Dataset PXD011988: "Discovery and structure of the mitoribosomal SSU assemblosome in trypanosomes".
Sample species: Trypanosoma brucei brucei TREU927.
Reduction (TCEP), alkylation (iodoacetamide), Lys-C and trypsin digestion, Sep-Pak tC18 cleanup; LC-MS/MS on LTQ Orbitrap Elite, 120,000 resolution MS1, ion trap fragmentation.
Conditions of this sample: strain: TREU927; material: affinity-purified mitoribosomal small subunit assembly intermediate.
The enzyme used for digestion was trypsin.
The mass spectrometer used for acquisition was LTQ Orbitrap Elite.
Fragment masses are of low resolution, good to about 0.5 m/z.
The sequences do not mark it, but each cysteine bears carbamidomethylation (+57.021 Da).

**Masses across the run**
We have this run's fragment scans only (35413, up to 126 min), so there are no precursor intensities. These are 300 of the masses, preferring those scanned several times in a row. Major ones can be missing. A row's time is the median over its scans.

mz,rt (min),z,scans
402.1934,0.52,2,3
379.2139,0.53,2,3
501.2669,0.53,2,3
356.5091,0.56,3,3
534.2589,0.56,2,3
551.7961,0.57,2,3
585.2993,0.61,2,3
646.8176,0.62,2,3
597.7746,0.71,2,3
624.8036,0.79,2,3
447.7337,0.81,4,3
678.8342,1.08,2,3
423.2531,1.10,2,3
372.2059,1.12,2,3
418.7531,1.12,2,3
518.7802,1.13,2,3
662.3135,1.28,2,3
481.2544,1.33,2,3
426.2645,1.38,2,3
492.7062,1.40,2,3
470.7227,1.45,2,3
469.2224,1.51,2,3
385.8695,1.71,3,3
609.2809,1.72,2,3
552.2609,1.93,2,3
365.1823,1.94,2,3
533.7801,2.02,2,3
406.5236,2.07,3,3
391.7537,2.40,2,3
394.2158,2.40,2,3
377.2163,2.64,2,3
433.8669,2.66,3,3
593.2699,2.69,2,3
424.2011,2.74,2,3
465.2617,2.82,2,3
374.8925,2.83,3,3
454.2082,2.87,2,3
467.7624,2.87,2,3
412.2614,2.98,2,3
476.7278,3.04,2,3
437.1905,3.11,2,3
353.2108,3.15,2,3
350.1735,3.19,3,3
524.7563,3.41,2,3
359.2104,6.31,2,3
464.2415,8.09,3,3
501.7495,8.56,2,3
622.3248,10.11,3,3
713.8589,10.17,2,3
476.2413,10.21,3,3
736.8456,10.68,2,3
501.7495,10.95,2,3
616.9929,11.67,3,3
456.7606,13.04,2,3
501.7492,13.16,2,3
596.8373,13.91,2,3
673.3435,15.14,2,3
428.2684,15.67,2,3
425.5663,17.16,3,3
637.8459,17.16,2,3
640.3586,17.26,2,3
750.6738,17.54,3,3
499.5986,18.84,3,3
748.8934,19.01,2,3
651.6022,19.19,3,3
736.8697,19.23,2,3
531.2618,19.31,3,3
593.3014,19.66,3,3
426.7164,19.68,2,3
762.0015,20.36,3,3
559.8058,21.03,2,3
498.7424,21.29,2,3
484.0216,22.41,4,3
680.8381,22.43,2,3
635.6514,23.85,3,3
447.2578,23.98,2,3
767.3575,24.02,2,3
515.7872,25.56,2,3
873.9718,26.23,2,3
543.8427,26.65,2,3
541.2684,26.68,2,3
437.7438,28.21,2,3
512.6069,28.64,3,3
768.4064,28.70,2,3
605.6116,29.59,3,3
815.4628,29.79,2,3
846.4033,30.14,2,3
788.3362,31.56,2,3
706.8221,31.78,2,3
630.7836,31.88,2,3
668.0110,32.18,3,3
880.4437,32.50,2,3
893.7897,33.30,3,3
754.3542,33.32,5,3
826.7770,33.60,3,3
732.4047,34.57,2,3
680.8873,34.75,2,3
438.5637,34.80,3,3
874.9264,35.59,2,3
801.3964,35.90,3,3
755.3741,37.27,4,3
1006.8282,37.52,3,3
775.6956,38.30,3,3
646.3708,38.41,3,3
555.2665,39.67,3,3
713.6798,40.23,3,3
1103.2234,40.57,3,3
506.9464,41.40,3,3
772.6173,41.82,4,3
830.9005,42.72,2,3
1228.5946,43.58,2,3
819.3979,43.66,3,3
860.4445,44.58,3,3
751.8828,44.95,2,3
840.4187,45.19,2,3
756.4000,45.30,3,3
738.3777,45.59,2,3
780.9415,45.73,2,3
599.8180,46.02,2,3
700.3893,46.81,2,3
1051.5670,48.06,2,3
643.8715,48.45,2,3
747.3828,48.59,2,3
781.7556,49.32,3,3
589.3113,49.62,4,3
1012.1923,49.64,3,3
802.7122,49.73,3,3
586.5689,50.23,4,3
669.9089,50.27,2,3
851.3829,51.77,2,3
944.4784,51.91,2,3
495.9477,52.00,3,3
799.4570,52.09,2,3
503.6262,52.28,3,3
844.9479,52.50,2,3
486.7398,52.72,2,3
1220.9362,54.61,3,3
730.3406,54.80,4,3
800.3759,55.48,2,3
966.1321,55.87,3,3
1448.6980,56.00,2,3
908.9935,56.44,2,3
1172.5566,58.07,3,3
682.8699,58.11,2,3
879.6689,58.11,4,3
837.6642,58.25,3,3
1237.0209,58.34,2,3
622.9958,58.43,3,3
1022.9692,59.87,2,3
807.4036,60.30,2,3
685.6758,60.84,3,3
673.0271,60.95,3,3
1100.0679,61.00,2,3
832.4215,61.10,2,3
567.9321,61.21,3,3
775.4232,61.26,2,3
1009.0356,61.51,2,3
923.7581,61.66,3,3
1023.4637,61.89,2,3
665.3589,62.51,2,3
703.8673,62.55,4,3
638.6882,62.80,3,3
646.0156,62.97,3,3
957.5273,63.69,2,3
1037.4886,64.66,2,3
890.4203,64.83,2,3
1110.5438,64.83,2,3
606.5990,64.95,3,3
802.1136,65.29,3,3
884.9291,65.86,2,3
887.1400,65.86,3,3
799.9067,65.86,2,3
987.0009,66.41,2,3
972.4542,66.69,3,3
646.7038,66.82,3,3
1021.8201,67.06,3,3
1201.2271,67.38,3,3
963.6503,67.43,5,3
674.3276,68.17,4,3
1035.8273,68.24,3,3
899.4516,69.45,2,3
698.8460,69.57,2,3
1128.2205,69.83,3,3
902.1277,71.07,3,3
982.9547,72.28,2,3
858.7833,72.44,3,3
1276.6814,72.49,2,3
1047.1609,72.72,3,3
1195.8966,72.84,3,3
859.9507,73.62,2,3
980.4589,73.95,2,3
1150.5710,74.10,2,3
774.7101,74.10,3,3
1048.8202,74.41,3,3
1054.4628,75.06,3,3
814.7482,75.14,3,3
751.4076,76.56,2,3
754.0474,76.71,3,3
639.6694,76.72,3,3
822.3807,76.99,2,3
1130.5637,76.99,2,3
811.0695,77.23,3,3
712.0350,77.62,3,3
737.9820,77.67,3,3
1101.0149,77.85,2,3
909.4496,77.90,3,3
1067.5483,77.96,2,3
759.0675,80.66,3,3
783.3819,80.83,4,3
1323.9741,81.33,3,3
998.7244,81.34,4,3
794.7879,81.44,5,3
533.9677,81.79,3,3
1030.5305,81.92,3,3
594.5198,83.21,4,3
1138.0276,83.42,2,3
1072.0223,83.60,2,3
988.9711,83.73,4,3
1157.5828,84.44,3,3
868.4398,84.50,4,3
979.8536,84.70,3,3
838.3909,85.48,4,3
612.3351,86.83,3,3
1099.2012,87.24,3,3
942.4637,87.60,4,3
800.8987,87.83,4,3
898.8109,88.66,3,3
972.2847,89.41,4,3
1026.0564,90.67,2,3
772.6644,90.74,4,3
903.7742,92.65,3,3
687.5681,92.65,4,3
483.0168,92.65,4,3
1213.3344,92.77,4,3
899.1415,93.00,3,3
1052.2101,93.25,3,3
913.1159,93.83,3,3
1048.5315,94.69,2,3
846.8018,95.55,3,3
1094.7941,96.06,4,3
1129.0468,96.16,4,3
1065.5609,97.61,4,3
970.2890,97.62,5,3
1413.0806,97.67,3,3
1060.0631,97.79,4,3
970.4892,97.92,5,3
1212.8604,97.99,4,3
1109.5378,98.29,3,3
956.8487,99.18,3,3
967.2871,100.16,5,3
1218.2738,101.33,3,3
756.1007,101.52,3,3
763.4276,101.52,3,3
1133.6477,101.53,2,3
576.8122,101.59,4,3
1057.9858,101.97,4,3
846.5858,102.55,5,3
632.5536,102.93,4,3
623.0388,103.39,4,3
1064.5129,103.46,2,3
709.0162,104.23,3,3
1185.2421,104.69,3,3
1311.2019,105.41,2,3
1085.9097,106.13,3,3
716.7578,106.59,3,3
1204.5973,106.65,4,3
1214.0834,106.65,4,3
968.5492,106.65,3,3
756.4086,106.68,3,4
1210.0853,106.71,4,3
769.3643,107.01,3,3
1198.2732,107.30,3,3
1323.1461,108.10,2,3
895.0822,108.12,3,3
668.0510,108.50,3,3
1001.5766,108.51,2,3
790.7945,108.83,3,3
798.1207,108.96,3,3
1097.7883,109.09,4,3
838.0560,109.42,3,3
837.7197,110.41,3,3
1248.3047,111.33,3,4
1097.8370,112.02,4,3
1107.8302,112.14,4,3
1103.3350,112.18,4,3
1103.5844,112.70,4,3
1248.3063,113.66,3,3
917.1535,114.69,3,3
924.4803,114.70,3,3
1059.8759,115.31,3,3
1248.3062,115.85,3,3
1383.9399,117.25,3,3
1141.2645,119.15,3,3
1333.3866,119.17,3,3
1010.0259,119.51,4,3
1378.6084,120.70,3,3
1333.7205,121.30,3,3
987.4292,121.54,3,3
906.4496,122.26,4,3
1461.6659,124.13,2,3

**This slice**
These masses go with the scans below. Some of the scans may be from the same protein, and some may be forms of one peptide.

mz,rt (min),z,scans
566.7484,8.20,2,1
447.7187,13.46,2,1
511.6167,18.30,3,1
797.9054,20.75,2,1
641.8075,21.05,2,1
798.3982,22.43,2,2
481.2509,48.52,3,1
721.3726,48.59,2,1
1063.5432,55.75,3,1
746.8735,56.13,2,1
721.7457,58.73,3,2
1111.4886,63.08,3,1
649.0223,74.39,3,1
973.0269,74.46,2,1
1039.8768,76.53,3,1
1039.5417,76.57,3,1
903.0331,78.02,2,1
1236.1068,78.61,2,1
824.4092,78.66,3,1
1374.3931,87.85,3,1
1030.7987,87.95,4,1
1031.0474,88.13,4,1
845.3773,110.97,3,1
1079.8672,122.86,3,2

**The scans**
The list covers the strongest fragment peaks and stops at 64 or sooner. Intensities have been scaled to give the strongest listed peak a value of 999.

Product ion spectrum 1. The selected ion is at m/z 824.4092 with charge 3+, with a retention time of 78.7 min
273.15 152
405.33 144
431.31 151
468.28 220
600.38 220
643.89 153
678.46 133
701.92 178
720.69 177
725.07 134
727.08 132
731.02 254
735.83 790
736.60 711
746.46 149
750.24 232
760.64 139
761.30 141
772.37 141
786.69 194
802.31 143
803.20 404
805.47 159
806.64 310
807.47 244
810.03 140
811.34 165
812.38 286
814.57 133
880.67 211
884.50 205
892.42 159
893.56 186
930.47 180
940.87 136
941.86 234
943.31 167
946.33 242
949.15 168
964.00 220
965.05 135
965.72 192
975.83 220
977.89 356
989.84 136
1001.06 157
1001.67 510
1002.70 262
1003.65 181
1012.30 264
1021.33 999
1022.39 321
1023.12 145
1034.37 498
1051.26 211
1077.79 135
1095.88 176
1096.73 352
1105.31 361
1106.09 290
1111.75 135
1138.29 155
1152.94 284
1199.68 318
Peak labels:
- y3 +EEK, 405.33
- y6 +DLL, 746.46
- y8 +LA, 930.47
- y11 +PGD, 1199.68
- y11^2, 600.38
- y12^2 +S, 643.89
- y14^2 +PS, 735.83
- y19^2, 1021.33
- y20^2 +L, 1077.79
- b4, 431.31
- b9, 1001.67
- b19^2, 977.89
- b20^2 +L, 1034.37
- b8-H2O, 884.50
- b9 M+1, 1002.70
Possible peptides:
1. SVMLPVDCVPSSPGDLADLLEEK: 0.90

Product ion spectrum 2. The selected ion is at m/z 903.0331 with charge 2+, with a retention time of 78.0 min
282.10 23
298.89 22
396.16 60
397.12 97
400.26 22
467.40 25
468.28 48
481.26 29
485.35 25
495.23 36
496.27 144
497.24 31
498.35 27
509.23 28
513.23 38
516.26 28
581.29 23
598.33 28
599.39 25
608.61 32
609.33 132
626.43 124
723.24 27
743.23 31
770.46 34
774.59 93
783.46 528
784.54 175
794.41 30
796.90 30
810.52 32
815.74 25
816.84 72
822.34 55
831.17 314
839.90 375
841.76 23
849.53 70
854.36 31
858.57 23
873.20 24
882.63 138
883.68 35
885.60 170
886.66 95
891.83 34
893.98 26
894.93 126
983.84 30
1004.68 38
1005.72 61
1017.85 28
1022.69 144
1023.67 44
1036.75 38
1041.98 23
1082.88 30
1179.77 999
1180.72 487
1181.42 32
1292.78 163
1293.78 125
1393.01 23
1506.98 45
Peak labels:
- y4, 516.26
- y7 +PGI, 783.46
- y8 +V, 882.63
- y10 +SL, 1082.88
- y11 +P, 1179.77
- y12 +L, 1292.78
- y14 +DV, 1506.98
- b5, 513.23
- b6 +L, 626.43
- b8 +PS, 810.52
- b10 +LV, 1022.69
- b4-NH3, 397.12
- b5-NH3, 496.27
- b6-NH3, 609.33
- b10-H2O, 1004.68
- b10-NH3, 1005.72
- a5, 485.35
- a6, 598.33
- precursor-NH3^2, 894.93
- b5-NH3 M+1, 497.24
- y7 M+1, 784.54
- y8 M+1, 883.68
- b10 M+1, 1023.67
- y11 M+1, 1180.72
- y12 M+1, 1293.78
Possible peptides:
1. QGIDVLPSLVPGIDIIR: 0.99

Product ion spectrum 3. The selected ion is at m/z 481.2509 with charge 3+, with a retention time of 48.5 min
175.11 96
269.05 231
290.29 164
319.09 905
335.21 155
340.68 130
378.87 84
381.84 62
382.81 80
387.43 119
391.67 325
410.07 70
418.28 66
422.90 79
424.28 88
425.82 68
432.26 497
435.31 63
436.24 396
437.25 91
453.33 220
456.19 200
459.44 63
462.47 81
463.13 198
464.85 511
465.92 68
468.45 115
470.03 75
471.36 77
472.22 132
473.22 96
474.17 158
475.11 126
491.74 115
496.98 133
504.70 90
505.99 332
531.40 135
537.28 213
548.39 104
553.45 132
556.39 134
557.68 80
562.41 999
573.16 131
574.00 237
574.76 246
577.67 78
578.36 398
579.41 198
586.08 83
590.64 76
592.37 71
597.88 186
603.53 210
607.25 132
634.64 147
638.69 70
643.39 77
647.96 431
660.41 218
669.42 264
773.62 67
Peak labels:
- y1 +R, 175.11
- y3 +GS, 319.09
- y4 +L, 432.26
- y5^2 +F, 290.29
- y6^2 +T, 340.68
- b2 +MH, 269.05
- b6^2, 381.84
- b8^2 +TF, 505.99
- b9^2 +L, 562.41
- b10^2 +G, 590.64
- b11^2 +S, 634.64
- b9-H2O^2, 553.45
Possible peptides:
1. MHPLPWTFLGSR: 0.99

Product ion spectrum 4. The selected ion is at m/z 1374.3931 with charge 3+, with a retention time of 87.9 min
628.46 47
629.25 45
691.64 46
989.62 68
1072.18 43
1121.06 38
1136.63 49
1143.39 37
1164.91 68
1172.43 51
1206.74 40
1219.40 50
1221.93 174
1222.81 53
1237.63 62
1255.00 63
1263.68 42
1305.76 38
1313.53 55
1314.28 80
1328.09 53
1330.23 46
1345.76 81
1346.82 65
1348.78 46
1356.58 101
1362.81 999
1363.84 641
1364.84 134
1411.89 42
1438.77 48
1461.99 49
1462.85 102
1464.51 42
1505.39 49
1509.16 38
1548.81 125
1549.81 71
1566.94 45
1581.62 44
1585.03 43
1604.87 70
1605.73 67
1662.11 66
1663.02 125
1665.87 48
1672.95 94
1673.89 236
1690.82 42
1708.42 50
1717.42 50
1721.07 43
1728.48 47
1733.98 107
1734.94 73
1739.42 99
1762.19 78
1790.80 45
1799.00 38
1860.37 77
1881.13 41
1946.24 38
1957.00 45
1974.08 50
Peak labels:
- y9, 989.62
- y12 +PYL, 1362.81
- y13 +V, 1461.99
- y14 +S, 1548.81
- y15 +L, 1662.11
- y32^2, 1672.95
- b26^2, 1330.23
- y12-NH3, 1345.76
- b15-H2O, 1604.87
- b16-NH3, 1733.98
- y12-NH3 M+1, 1346.82
- y12 M+1, 1363.84
- y14 M+1, 1549.81
- b15-H2O M+1, 1605.73
- b16-NH3 M+1, 1734.94
Possible peptides:
1. QSMQGLMPLLSLHADQPIGAGDVVLSVPYLSTLNAQTVR isolated at M+1: 0.30
2. QSMQ(deam)GLMPLLSLHADQPIGAGDVVLSVPYLSTLNAQTVR: 0.15
3. Q(deam)SMQGLMPLLSLHADQPIGAGDVVLSVPYLSTLNAQTVR: 0.05
4. QSMQGLMPLLSLHADQ(deam)PIGAGDVVLSVPYLSTLNAQTVR: 0.05

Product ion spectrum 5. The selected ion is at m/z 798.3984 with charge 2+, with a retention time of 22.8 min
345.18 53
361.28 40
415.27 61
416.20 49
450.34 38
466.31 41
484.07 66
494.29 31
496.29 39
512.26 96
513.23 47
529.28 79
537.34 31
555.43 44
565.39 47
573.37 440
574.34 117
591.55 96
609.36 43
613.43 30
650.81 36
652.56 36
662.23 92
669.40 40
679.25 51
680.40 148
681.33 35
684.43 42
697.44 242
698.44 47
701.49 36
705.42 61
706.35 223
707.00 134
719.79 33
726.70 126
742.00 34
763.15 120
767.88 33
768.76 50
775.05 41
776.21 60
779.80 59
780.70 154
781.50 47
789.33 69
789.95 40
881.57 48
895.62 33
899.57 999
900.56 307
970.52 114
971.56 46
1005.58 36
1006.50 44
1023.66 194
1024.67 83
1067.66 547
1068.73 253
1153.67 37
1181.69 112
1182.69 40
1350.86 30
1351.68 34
Peak labels:
- y3 +LTK, 361.28
- y5 +PD, 573.37
- y6 +Q, 701.49
- y8 +PT, 899.57
- y8^2, 450.34
- y9 +A, 970.52
- y10 +P, 1067.66
- y11 +N, 1181.69
- y11^2, 591.55
- y13^2 +N(deam)D, 706.35
- y14^2 +L, 763.15
- b4, 415.27
- b5 +N, 529.28
- b7 +PA, 697.44
- b9 +PT, 895.62
- b10 +Q, 1023.66
- y5-H2O, 555.43
- y6-NH3, 684.43
- y8-H2O, 881.57
- b5-NH3, 512.26
- b6-NH3, 609.36
- b7-NH3, 680.40
- b10-H2O, 1005.58
- b10-NH3, 1006.50
- a7, 669.40
- y5 M+1, 574.34
- b7-NH3 M+1, 681.33
- b7 M+1, 698.44
- y8 M+1, 900.56
- y9 M+1, 971.56
- b10 M+1, 1024.67
- y10 M+1, 1068.73
- y11 M+1, 1182.69
Possible peptides:
1. ALN(deam)DNPAPTQPDLTK: 0.85
2. ALNDN(deam)PAPTQPDLTK: 0.10
The fragments leave the site open.

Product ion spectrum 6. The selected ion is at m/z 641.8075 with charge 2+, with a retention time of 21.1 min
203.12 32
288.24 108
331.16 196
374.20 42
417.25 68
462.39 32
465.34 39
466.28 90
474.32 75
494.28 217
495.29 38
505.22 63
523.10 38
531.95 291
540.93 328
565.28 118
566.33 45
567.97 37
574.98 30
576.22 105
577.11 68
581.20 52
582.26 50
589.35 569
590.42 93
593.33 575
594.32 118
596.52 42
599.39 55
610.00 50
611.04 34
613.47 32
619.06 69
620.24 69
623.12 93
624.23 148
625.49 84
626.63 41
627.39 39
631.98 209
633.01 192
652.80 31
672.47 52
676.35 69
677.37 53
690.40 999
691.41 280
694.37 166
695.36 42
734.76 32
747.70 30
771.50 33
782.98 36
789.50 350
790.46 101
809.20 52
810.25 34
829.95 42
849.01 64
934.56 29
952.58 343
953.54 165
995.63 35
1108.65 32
Peak labels:
- y2 +IR, 288.24
- y3 +E, 417.25
- y4 +G, 474.32
- y5 +N(deam), 589.35
- y6 +T, 690.40
- y7 +V, 789.50
- y8 +Y, 952.58
- y9^2 +Q, 540.93
- b2 +MA, 203.12
- b3 +Q, 331.16
- b4 +Y, 494.28
- b5 +V, 593.33
- b6 +T, 694.37
- b10, 1108.65
- y6-H2O, 672.47
- y7-H2O, 771.50
- y8-H2O, 934.56
- y9-H2O^2, 531.95
- b6-H2O, 676.35
- a4, 466.28
- b5-NH3 or y10^2, 576.22
- b4 M+1, 495.29
- y5 M+1, 590.42
- b5 M+1, 594.32
- y6 M+1, 691.41
- b6 M+1, 695.36
- y7 M+1, 790.46
- y8 M+1, 953.54
Possible peptides:
1. MAQYVTN(deam)GEIR: 0.99

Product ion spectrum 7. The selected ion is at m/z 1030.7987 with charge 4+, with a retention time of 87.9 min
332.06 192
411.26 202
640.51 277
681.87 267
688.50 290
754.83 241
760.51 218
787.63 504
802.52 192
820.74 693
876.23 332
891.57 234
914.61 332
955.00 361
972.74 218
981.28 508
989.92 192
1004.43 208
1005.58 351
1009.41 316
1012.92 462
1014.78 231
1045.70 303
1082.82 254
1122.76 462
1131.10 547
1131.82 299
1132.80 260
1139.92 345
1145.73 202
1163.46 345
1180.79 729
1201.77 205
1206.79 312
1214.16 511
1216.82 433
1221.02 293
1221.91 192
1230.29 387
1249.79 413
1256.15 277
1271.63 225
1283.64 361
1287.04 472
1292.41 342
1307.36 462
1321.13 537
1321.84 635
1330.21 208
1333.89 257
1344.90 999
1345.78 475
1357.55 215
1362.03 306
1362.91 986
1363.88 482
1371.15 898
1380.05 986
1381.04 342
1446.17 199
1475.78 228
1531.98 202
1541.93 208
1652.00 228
Peak labels:
- y6, 688.50
- y12, 1362.91
- y12^2, 681.87
- y24^2, 1249.79
- y25^2 +D, 1307.36
- b14^2, 754.83
- b16^2 +DQ, 876.23
- b18^2 +PI, 981.28
- b19^2 +G, 1009.41
- b22^2 +AGD, 1131.10
- b23^2 +V, 1180.79
- b24^2 +V, 1230.29
- b25^2 +L, 1287.04
- b26^2 +S, 1330.21
- b27^2 +V, 1380.05
- y26-H2O^2, 1333.89
- b24-H2O^2, 1221.02
- a12, 1271.63
- y12 M+1, 1363.88
Possible peptides:
1. QSMQGLMPLLSLHADQPIGAGDVVLSVPYLSTLNAQTVR: 0.90

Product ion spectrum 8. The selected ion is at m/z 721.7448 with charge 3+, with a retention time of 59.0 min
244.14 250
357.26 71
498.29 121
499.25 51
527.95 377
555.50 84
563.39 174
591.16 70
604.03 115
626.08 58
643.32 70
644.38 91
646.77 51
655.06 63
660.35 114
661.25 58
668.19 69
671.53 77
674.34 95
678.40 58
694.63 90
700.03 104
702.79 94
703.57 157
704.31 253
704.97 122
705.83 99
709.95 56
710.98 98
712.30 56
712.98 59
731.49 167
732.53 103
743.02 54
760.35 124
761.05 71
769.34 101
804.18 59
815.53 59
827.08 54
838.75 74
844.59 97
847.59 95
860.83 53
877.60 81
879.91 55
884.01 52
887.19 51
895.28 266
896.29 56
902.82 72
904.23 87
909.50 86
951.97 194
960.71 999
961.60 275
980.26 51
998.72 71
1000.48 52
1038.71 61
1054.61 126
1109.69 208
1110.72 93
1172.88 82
Peak labels:
- y2 +PK, 244.14
- y3 +L, 357.26
- y6 +SSL, 644.38
- y7 +S, 731.49
- y8 +L, 844.59
- y10 +PL, 1054.61
- y10^2, 527.95
- y11^2 +A, 563.39
- b10, 1038.71
- b11 +A, 1109.69
- b11^2, 555.50
- b12^2 +P, 604.03
- b13^2 +L, 660.35
- b15^2 +LS, 760.35
- b16^2 +S, 804.18
- b17^2 +S, 847.59
- b18^2 +L, 904.23
- b19^2 +L, 960.71
- b18-H2O^2, 895.28
- y7 M+1, 732.53
- b11 M+1, 1110.72
Possible peptides:
1. LVAQGHEVGFAPLLSSSLLPK: 0.99

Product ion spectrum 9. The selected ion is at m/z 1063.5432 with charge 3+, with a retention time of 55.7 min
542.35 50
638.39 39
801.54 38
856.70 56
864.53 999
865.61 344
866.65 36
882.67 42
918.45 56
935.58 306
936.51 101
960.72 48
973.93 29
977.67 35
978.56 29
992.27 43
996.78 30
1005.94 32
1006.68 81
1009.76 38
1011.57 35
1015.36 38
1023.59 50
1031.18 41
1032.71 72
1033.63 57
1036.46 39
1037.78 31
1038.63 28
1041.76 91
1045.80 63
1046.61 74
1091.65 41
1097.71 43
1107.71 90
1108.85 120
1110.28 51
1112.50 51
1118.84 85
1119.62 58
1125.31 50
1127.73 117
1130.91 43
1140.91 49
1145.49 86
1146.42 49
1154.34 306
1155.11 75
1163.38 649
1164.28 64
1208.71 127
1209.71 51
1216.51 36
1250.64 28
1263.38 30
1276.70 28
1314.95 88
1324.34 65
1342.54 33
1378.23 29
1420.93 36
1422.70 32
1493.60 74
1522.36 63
Peak labels:
- y6, 542.35
- y9 +PPQ, 864.53
- y10 +A, 935.58
- y11 +A, 1006.68
- y12 +T, 1107.71
- y26^2, 1314.95
- b20^2, 1041.76
- b22^2 +TA, 1127.73
- b23^2 +A, 1163.38
- b26^2 +PPQ, 1324.34
- b22-H2O^2, 1118.84
- b23-H2O^2, 1154.34
- y9 M+1, 865.61
- y10 M+1, 936.51
Possible peptides:
1. GLTTGMPSVLIHGSECVDQVTAAPPQPLGAGK: 0.90

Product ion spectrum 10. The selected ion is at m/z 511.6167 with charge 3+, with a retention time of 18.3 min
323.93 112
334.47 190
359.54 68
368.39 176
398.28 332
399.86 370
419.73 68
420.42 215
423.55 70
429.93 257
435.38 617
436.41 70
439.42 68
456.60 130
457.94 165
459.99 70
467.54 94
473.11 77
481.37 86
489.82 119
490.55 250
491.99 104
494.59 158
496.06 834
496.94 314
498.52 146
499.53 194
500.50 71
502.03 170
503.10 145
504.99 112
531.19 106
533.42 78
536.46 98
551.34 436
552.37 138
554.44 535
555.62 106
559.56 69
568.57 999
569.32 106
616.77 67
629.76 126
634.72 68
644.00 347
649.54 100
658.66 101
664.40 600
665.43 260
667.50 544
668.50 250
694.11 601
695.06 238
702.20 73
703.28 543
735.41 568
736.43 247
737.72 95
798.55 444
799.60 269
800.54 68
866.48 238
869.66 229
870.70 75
Peak labels:
- y4, 398.28
- y5 +R, 554.44
- y6 +L, 667.50
- y6^2, 334.47
- y7 +M, 798.55
- y7^2, 399.86
- y8 +A, 869.66
- y8^2, 435.38
- y9^2 +I, 491.99
- b5, 551.34
- b6 +I, 664.40
- b7 +A, 735.41
- b7^2, 368.39
- b8 +M, 866.48
- b9^2 +L, 490.55
- b10^2 +R, 568.57
- b13^2 +PPG, 694.11
- b10-H2O^2, 559.56
- b5 M+1, 552.37
- y5 M+1, 555.62
- y6 M+1, 668.50
- b7 M+1, 736.43
- y7 M+1, 799.60
- y8 M+1, 870.70
Possible peptides:
1. RYGSSIAMLRPPGK: 0.99

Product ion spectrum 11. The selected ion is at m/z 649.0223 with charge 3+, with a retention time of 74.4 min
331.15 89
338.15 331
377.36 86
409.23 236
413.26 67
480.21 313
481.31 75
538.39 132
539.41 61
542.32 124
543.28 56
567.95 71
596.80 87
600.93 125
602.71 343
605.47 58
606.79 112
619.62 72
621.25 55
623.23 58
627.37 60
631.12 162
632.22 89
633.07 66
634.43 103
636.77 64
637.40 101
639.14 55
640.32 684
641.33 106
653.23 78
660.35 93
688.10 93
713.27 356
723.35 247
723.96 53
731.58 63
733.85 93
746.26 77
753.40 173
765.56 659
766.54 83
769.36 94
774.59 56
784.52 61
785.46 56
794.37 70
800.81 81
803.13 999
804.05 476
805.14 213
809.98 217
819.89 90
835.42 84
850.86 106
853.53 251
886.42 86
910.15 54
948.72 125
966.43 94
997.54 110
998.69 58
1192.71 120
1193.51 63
Peak labels:
- y2 +YR, 338.15
- y3 +A, 409.23
- y4 +A, 480.21
- y5 +C, 640.32
- y6 +L, 753.40
- y6^2, 377.36
- y8 +DE, 997.54
- b5, 538.39
- b9, 948.72
- b11 +DE, 1192.71
- b11^2, 596.80
- b13^2 +LC, 733.85
- b14^2 +A, 769.36
- b16^2 +AY, 886.42
- y5-NH3, 623.23
- y4 M+1, 481.31
- b5 M+1, 539.41
- y5 M+1, 641.33
- y8 M+1, 998.69
Possible peptides:
1. IPLTLLPTVDELCAAYR: 0.90

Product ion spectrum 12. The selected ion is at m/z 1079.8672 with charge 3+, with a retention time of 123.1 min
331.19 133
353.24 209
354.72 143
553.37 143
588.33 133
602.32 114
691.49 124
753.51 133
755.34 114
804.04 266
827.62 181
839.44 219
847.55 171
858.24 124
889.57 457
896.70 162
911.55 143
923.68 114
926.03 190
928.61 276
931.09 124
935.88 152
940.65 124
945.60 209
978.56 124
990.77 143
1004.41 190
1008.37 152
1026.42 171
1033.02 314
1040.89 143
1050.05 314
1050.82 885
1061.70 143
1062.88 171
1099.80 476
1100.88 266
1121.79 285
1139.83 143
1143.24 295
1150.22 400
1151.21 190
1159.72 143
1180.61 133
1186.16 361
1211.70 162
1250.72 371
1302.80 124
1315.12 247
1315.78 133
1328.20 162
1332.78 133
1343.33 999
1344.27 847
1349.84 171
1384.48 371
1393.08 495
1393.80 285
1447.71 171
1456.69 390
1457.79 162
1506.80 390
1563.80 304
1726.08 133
Peak labels: none
Possible peptides: unknown

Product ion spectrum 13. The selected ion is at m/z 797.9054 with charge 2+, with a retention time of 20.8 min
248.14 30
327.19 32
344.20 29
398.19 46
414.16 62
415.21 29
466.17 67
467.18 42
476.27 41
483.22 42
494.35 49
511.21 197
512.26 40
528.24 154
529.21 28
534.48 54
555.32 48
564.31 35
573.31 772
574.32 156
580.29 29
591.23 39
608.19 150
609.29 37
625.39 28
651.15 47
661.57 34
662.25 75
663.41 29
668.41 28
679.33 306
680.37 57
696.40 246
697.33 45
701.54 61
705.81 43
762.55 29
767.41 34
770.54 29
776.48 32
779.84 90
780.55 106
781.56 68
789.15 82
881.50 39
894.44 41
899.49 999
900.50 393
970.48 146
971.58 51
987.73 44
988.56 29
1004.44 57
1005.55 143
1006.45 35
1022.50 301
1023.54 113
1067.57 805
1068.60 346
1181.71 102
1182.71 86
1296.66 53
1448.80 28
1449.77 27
Compared with scan 5, the neutral mass is about 0.99 Da lighter. Shared peaks include that scan's y5, y8, y9, y10 and y11.
Peak labels:
- y2 +TK, 248.14
- y4 +DL, 476.27
- y5 +P, 573.31
- y8 +PTQ, 899.49
- y9 +A, 970.48
- y10 +P, 1067.57
- y10^2, 534.48
- y11 +N, 1181.71
- y12 +D, 1296.66
- y13^2 +N, 705.81
- y14^2 +L, 762.55
- b4, 414.16
- b5 +N, 528.24
- b6 +P, 625.39
- b7 +A, 696.40
- b9 +PT, 894.44
- b10 +Q, 1022.50
- b14, 1448.80
- y3-NH3, 344.20
- y5-H2O, 555.32
- y8-H2O, 881.50
- b5-NH3, 511.21
- b6-NH3, 608.19
- b7-NH3, 679.33
- b8-NH3, 776.48
- b10-H2O, 1004.44
- b10-NH3, 1005.55
- a7, 668.41
- precursor-H2O^2, 789.15
- b5-NH3 M+1, 512.26
- b5 M+1, 529.21
- y5 M+1, 574.32
- b6-NH3 M+1, 609.29
- b7-NH3 M+1, 680.37
- b7 M+1, 697.33
- y8 M+1, 900.50
- y9 M+1, 971.58
- b10-NH3 M+1, 1006.45
- b10 M+1, 1023.54
- y10 M+1, 1068.60
- y11 M+1, 1182.71
- b14 M+1, 1449.77
Possible peptides:
1. ALNDNPAPTQPDLTK: 0.99

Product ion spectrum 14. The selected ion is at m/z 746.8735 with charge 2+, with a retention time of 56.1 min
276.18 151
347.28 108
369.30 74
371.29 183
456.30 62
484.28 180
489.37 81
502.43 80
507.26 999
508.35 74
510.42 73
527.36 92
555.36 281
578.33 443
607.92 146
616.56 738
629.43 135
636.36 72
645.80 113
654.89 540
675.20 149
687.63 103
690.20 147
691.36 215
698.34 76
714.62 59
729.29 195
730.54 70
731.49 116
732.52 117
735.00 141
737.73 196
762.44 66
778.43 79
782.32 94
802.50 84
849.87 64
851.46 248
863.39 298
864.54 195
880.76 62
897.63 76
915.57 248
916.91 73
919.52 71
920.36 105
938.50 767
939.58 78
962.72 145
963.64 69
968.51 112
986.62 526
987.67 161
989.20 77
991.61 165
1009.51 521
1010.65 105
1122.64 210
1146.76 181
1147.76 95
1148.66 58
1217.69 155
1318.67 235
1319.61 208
Peak labels:
- y2 +TR, 276.18
- y3 +A, 347.28
- y4 +C, 507.26
- y5 +A, 578.33
- y6 +L, 691.36
- y7 +C, 851.46
- y8 +S, 938.50
- y9 +A, 1009.51
- y10 +L, 1122.64
- y11^2 +W, 654.89
- b3 +ALW, 371.29
- b4 +L, 484.28
- b5 +A, 555.36
- b7 +SC, 802.50
- b8 +L, 915.57
- b9 +A, 986.62
- b10 +C, 1146.76
- b11 +A, 1217.69
- b12 +T, 1318.67
- y4-H2O, 489.37
- b8-H2O, 897.63
- b9-H2O, 968.51
- a4, 456.30
- a5, 527.36
- precursor-H2O^2, 737.73
- y4 M+1, 508.35
- y8 M+1, 939.58
- b9 M+1, 987.67
- y9 M+1, 1010.65
- b10 M+1, 1147.76
- b12 M+1, 1319.61
Possible peptides:
1. ALWLASCLACATR: 0.99

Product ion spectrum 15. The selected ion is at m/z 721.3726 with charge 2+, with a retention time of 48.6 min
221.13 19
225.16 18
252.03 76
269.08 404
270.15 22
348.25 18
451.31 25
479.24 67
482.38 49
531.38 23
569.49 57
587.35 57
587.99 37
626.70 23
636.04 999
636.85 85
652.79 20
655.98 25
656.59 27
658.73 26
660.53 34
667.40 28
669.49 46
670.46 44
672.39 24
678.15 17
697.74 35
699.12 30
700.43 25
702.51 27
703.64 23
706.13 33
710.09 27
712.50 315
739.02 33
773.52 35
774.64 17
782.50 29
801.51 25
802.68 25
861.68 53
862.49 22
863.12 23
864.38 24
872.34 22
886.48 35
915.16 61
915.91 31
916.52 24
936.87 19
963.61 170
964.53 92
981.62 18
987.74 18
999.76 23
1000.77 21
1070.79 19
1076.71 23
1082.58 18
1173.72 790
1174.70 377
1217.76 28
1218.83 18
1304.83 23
Peak labels:
- y8, 963.61
- y8^2, 482.38
- y9 +L, 1076.71
- y10 +P, 1173.72
- y10^2, 587.35
- y11^2 +H, 655.98
- b2 +MH, 269.08
- b4 +PL, 479.24
- b3-H2O, 348.25
- a4, 451.31
- precursor-H2O^2, 712.50
- y8 M+1, 964.53
- y10 M+1, 1174.70
Possible peptides:
1. MHPLPWTFLGSR: 0.90

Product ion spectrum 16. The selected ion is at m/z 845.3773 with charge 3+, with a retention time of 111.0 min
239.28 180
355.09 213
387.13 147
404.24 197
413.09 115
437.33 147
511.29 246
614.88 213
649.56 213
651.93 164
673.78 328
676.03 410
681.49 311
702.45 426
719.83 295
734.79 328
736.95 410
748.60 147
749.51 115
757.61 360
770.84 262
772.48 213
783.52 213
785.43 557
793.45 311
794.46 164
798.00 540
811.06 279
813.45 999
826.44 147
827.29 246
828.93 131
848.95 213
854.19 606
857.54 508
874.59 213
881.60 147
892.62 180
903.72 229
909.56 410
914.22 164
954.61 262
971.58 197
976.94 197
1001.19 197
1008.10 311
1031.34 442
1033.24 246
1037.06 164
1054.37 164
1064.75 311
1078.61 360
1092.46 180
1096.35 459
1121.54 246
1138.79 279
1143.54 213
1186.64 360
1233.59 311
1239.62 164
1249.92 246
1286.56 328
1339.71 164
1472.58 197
Peak labels: none
Possible peptides: not identified

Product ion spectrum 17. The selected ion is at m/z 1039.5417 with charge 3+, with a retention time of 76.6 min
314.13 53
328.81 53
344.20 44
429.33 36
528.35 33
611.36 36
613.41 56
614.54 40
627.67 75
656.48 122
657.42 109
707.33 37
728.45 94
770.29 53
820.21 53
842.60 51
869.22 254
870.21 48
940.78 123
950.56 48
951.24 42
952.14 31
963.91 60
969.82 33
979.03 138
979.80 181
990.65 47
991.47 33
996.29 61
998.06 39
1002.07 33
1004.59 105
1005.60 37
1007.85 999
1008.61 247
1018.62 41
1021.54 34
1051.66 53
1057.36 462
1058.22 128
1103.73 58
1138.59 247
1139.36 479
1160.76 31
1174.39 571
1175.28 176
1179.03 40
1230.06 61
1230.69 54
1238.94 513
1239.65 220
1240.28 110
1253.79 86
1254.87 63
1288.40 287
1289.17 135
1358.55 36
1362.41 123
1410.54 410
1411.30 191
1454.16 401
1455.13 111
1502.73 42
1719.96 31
Peak labels:
- y5, 656.48
- y5^2, 328.81
- y7 +AD, 842.60
- y12, 1253.79
- y14^2 +SD, 728.45
- y17^2 +PAI, 869.22
- y18^2 +Y, 950.56
- y19^2 +G, 979.03
- y20^2 +G, 1007.85
- y21^2 +V, 1057.36
- y23^2 +AY, 1174.39
- y24^2 +E, 1238.94
- y25^2 +V, 1288.40
- y27^2 +PF, 1410.54
- y27^3, 940.78
- y28^2 +S, 1454.16
- y29^3 +P, 1002.07
- b7, 770.29
- b9 +AY, 1004.59
- b10 +V, 1103.73
- b11 +G, 1160.76
- y2-NH3, 314.13
- y17-NH3, 1719.96
- a6, 613.41
- b9 M+1, 1005.60
- y12 M+1, 1254.87
Possible peptides:
1. LPSPFVEAYVGGYPAISDALAGVADEPVRR: 0.99

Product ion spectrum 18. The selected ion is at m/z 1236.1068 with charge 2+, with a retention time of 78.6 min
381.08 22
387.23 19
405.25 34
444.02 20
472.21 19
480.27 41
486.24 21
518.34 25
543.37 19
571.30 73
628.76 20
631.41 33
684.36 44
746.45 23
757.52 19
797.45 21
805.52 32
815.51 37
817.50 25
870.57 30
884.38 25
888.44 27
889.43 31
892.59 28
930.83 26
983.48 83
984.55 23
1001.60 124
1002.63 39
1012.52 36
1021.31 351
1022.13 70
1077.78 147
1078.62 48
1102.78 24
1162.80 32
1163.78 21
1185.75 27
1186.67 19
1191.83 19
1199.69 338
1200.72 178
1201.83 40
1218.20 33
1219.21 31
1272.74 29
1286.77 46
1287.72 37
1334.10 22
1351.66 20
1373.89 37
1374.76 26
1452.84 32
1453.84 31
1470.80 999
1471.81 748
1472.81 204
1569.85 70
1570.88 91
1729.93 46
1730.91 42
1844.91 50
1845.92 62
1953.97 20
Same neutral mass as scan 1, in a different charge state and at about the same time. Recurring here: scan 1's b9, y3, y6, y11, y19^2 and y20^2.
Peak labels:
- y3 +EEK, 405.25
- y4 +L, 518.34
- y5 +L, 631.41
- y6 +D, 746.45
- y7 +A, 817.50
- y10 +GDL, 1102.78
- y11 +P, 1199.69
- y12 +S, 1286.77
- y13 +S, 1373.89
- y14 +P, 1470.80
- y15 +V, 1569.85
- y16 +C, 1729.93
- y17 +D, 1844.91
- y19^2 +PV, 1021.31
- y20^2 +L, 1077.78
- b9, 1001.60
- b11 +PS, 1185.75
- b12 +S, 1272.74
- b19, 1953.97
- y3-H2O, 387.23
- y14-H2O, 1452.84
- b8-H2O, 884.38
- b9-H2O, 983.48
- b13-H2O, 1351.66
- b9 M+1, 1002.63
- b11 M+1, 1186.67
- y11 M+1, 1200.72
- y12 M+1, 1287.72
- y13 M+1, 1374.76
- y14 M+1, 1471.81
- y16 M+1, 1730.91
- y17 M+1, 1845.92
Possible peptides:
1. SVMLPVDCVPSSPGDLADLLEEK: 0.99

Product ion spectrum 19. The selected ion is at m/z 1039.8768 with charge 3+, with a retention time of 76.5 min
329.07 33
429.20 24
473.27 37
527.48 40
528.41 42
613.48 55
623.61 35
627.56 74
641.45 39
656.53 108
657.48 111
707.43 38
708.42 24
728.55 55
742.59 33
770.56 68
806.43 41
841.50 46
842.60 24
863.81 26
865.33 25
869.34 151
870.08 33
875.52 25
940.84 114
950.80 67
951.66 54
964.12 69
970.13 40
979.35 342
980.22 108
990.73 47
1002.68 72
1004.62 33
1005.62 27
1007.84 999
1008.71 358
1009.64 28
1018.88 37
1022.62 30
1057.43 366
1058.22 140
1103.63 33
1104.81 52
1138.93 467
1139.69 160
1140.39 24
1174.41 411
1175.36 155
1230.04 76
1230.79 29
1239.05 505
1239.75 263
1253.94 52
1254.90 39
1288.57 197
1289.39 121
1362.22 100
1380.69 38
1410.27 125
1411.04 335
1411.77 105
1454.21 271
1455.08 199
Peak labels:
- y4, 527.48
- y5 +E, 656.53
- y12^2, 627.56
- y14^2 +SD, 728.55
- y17^2 +PAI, 869.34
- y18^2 +Y, 950.80
- y19^2 +G, 979.35
- y20^2 +G, 1007.84
- y21^2 +V, 1057.43
- y22^2 +Y, 1138.93
- y23^2 +A, 1174.41
- y24^2 +E, 1239.05
- y25^2 +V, 1288.57
- y27^2 +PF, 1410.27
- y27^3, 940.84
- y28^2 +S, 1454.21
- b6, 641.45
- b7 +E, 770.56
- b8 +A, 841.50
- b9 +Y, 1004.62
- b10 +V, 1103.63
- b13 +GGY, 1380.69
Possible peptides:
1. LPSPFVEAYVGGYPAISDALAGVADEPVRR isolated at M+1: 0.99

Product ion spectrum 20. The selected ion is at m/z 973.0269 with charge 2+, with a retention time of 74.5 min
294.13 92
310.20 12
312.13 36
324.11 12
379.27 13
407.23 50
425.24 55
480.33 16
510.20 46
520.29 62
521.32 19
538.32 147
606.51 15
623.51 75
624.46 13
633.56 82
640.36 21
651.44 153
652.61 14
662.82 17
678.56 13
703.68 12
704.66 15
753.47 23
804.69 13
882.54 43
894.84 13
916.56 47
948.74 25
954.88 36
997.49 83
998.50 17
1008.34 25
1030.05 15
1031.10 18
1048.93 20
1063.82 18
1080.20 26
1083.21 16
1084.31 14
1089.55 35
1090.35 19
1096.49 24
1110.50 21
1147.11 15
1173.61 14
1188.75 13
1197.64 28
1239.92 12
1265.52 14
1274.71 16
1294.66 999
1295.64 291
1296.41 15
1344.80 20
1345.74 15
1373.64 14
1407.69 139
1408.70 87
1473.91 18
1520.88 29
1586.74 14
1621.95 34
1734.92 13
Same neutral mass as scan 11, in a different charge state and at about the same time. Shared peaks include scan 11's b5, b9, y5, y6 and y8.
Peak labels:
- y5, 640.36
- y6 +L, 753.47
- y7 +E, 882.54
- y8 +D, 997.49
- y9 +V, 1096.49
- y10 +T, 1197.64
- y11 +P, 1294.66
- y12 +L, 1407.69
- y13 +L, 1520.88
- y14 +T, 1621.95
- y16^2 +PL, 916.56
- b4, 425.24
- b5 +L, 538.32
- b6 +L, 651.44
- b9 +PTV, 948.74
- b4-H2O, 407.23
- b5-H2O, 520.29
- b6-H2O, 633.56
- a6, 623.51
- b5-H2O M+1, 521.32
- b6 M+1, 652.61
- y8 M+1, 998.50
- y11 M+1, 1295.64
- y12 M+1, 1408.70
Possible peptides:
1. IPLTLLPTVDELCAAYR: 0.99

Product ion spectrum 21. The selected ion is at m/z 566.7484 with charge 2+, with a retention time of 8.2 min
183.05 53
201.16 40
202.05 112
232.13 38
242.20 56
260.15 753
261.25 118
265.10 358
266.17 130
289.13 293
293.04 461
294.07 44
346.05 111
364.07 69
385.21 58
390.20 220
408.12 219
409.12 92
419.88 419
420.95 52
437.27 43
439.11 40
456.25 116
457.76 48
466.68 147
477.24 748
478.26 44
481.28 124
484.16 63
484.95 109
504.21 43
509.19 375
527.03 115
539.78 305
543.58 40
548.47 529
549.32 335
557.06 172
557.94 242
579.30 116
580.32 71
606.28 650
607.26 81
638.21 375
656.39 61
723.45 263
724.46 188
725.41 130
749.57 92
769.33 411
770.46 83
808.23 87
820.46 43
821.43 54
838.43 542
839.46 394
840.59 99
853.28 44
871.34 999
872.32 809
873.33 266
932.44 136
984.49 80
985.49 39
Peak labels:
- y2 +GR, 232.13
- y3 +G, 289.13
- y4 +T, 390.20
- y5 +S, 477.24
- y6 +E, 606.28
- y7 +Y, 769.33
- y7^2, 385.21
- y8 +Y, 932.44
- y8^2, 466.68
- b2 +EA, 201.16
- b3 +Y, 364.07
- b5 +YE, 656.39
- y8-H2O^2, 457.76
- b2-H2O, 183.05
- b3-H2O, 346.05
- b4-H2O, 509.19
- b5-H2O, 638.21
- precursor-H2O^2, 557.94
- y5 M+1, 478.26
- y6 M+1, 607.26
- y7 M+1, 770.46
Possible peptides:
1. EAYYESTGGR: 0.99

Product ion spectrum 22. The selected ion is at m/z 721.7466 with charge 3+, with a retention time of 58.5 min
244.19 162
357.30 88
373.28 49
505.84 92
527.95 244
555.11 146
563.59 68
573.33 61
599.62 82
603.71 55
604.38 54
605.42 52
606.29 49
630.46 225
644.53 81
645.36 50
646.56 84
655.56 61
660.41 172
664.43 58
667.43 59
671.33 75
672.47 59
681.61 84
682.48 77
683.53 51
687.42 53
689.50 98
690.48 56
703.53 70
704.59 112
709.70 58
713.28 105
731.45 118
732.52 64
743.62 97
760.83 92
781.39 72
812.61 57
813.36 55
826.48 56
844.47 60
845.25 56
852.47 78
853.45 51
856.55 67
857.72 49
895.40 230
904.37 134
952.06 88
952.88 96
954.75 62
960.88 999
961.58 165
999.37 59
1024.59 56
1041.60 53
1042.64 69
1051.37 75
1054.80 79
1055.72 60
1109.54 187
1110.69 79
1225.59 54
Same precursor as scan 8. The peaks in common include that scan's y2, y3, y6, y7, y8, y10, y10^2 and y11^2.
Peak labels:
- y2 +PK, 244.19
- y3 +L, 357.30
- y6 +SSL, 644.53
- y7 +S, 731.45
- y8 +L, 844.47
- y10 +PL, 1054.80
- y10^2, 527.95
- y11^2 +A, 563.59
- b11, 1109.54
- b13^2 +PL, 660.41
- b15^2 +LS, 760.83
- b18^2 +SSL, 904.37
- b19^2 +L, 960.88
- y8-H2O, 826.48
- b11^2 or y11-NH3^2, 555.11
- y7 M+1, 732.52
- y10 M+1, 1055.72
- b11 M+1, 1110.69
Possible peptides:
1. LVAQGHEVGFAPLLSSSLLPK: 0.90

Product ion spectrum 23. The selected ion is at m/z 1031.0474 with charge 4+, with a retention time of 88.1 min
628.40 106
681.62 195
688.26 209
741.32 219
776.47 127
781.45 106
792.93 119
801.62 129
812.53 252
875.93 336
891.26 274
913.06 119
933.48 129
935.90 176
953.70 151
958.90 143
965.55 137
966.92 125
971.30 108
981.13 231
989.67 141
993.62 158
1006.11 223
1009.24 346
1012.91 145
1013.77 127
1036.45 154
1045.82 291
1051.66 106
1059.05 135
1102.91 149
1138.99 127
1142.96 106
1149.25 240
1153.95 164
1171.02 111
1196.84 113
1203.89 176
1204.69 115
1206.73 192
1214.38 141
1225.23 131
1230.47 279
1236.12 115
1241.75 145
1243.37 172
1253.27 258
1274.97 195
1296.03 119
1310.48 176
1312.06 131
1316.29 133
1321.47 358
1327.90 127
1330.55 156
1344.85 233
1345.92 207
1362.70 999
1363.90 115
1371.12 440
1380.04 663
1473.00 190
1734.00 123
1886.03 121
Peak labels:
- y6, 688.26
- y7 +L, 801.62
- y9 +ST, 989.67
- y12 +PYL, 1362.70
- b7, 776.47
- b16^2, 875.93
- b18^2 +PI, 981.13
- b19^2 +G, 1009.24
- b24^2, 1230.47
- b26^2 +LS, 1330.55
- b27^2 +V, 1380.04
- b26-H2O^2, 1321.47
- b27-H2O^2 or b27-NH3^2, 1371.12
Possible peptides:
1. QSMQGLMPLLSLHADQPIGAGDVVLSVPYLSTLNAQTVR isolated at M+1: 0.85

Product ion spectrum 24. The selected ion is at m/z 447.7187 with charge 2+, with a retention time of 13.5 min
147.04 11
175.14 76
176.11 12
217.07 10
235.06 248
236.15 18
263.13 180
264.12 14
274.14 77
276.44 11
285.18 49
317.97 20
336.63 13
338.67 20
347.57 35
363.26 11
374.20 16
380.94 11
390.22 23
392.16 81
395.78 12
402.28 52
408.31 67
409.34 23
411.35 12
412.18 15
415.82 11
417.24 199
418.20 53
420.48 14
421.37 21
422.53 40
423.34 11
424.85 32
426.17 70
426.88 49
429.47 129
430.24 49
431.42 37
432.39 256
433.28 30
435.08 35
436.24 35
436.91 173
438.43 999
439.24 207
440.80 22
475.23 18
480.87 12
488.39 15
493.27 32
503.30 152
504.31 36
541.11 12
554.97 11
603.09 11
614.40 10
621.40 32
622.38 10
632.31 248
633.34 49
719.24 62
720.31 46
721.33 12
Peak labels:
- y1 +R, 175.14
- y2 +V, 274.14
- y3 +Q, 402.28
- y4 +T, 503.30
- y5 +E, 632.31
- y6^2 +F, 390.22
- b2 +DF, 263.13
- b3 +E, 392.16
- b4 +T, 493.27
- b5 +Q, 621.40
- b6 +V, 720.31
- a2, 235.06
- precursor-H2O^2, 438.43
- y4 M+1, 504.31
- b5 M+1, 622.38
- y5 M+1, 633.34
- b6 M+1, 721.33
Possible peptides:
1. DFETQVR: 0.99

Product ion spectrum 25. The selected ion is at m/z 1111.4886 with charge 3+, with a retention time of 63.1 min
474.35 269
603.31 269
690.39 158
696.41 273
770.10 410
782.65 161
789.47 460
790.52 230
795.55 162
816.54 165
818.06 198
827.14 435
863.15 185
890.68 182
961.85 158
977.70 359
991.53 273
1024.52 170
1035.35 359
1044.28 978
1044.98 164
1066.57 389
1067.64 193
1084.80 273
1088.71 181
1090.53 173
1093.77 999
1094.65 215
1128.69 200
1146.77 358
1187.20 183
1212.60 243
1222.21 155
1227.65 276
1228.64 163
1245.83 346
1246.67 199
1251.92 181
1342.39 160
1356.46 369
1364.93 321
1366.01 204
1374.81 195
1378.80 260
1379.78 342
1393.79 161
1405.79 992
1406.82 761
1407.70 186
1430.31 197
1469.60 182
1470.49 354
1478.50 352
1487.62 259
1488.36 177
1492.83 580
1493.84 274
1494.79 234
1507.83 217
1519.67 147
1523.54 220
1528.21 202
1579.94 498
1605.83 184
Peak labels: none
Possible peptides: not identified

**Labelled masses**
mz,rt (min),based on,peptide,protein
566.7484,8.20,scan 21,EAYYESTGGR,G domain-containing protein (Q38DB9)
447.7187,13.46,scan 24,DFETQVR,Tb03.27F10.660
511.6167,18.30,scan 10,RYGSSIAMLRPPGK,G domain-containing protein (Q38DB9)
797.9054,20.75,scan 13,ALNDNPAPTQPDLTK,G domain-containing protein (Q38DB9)
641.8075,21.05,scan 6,MAQYVTN(deam)GEIR,G domain-containing protein (Q38DB9)
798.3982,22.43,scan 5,ALN(deam)DNPAPTQPDLTK (site uncertain),G domain-containing protein (Q38DB9)
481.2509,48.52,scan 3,MHPLPWTFLGSR,G domain-containing protein (Q38DB9)
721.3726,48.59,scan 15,MHPLPWTFLGSR,G domain-containing protein (Q38DB9)
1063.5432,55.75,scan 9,GLTTGMPSVLIHGSECVDQVTAAPPQPLGAGK,G domain-containing protein (Q38DB9)
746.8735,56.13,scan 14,ALWLASCLACATR,Tb03.27F10.660
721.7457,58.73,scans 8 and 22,LVAQGHEVGFAPLLSSSLLPK,Tb03.27F10.660
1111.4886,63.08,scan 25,no label,-
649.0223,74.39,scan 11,IPLTLLPTVDELCAAYR,Tb03.27F10.660
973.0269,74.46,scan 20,IPLTLLPTVDELCAAYR,Tb03.27F10.660
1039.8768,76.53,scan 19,LPSPFVEAYVGGYPAISDALAGVADEPVRR isolated at M+1,Tb03.27F10.660
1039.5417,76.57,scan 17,LPSPFVEAYVGGYPAISDALAGVADEPVRR,Tb03.27F10.660
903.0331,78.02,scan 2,QGIDVLPSLVPGIDIIR,Tb03.27F10.660
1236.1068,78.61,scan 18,SVMLPVDCVPSSPGDLADLLEEK,Tb03.27F10.660
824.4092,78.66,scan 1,SVMLPVDCVPSSPGDLADLLEEK,Tb03.27F10.660
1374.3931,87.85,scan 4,QSMQGLMPLLSLHADQPIGAGDVVLSVPYLSTLNAQTVR isolated at M+1 (only a guess),"Tb03.27F10.660, if the peptide is right"
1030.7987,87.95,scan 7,QSMQGLMPLLSLHADQPIGAGDVVLSVPYLSTLNAQTVR,Tb03.27F10.660
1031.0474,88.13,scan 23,QSMQGLMPLLSLHADQPIGAGDVVLSVPYLSTLNAQTVR isolated at M+1,Tb03.27F10.660
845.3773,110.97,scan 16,no label,-
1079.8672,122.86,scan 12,no label,-

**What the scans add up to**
- Scans 1, 2, 7, 8, 11, 14, 17, 18, 19, 20, 22, 23 and 24: 8 peptides of SET domain-containing protein (Tb03.27F10.660, Q57WW4). These scans cover residues 29-67, 97-160, 165-171, 192-208 and 214-253 of its 334 residues. Scan 4 may belong here too.
- Scans 3, 5, 6, 9, 10, 13, 15 and 21: 6 peptides of G domain-containing protein (Tb09.211.3900, Q38DB9). These scans cover residues 525-546, 552-577, 586-599 and 603-634 of its 634 residues.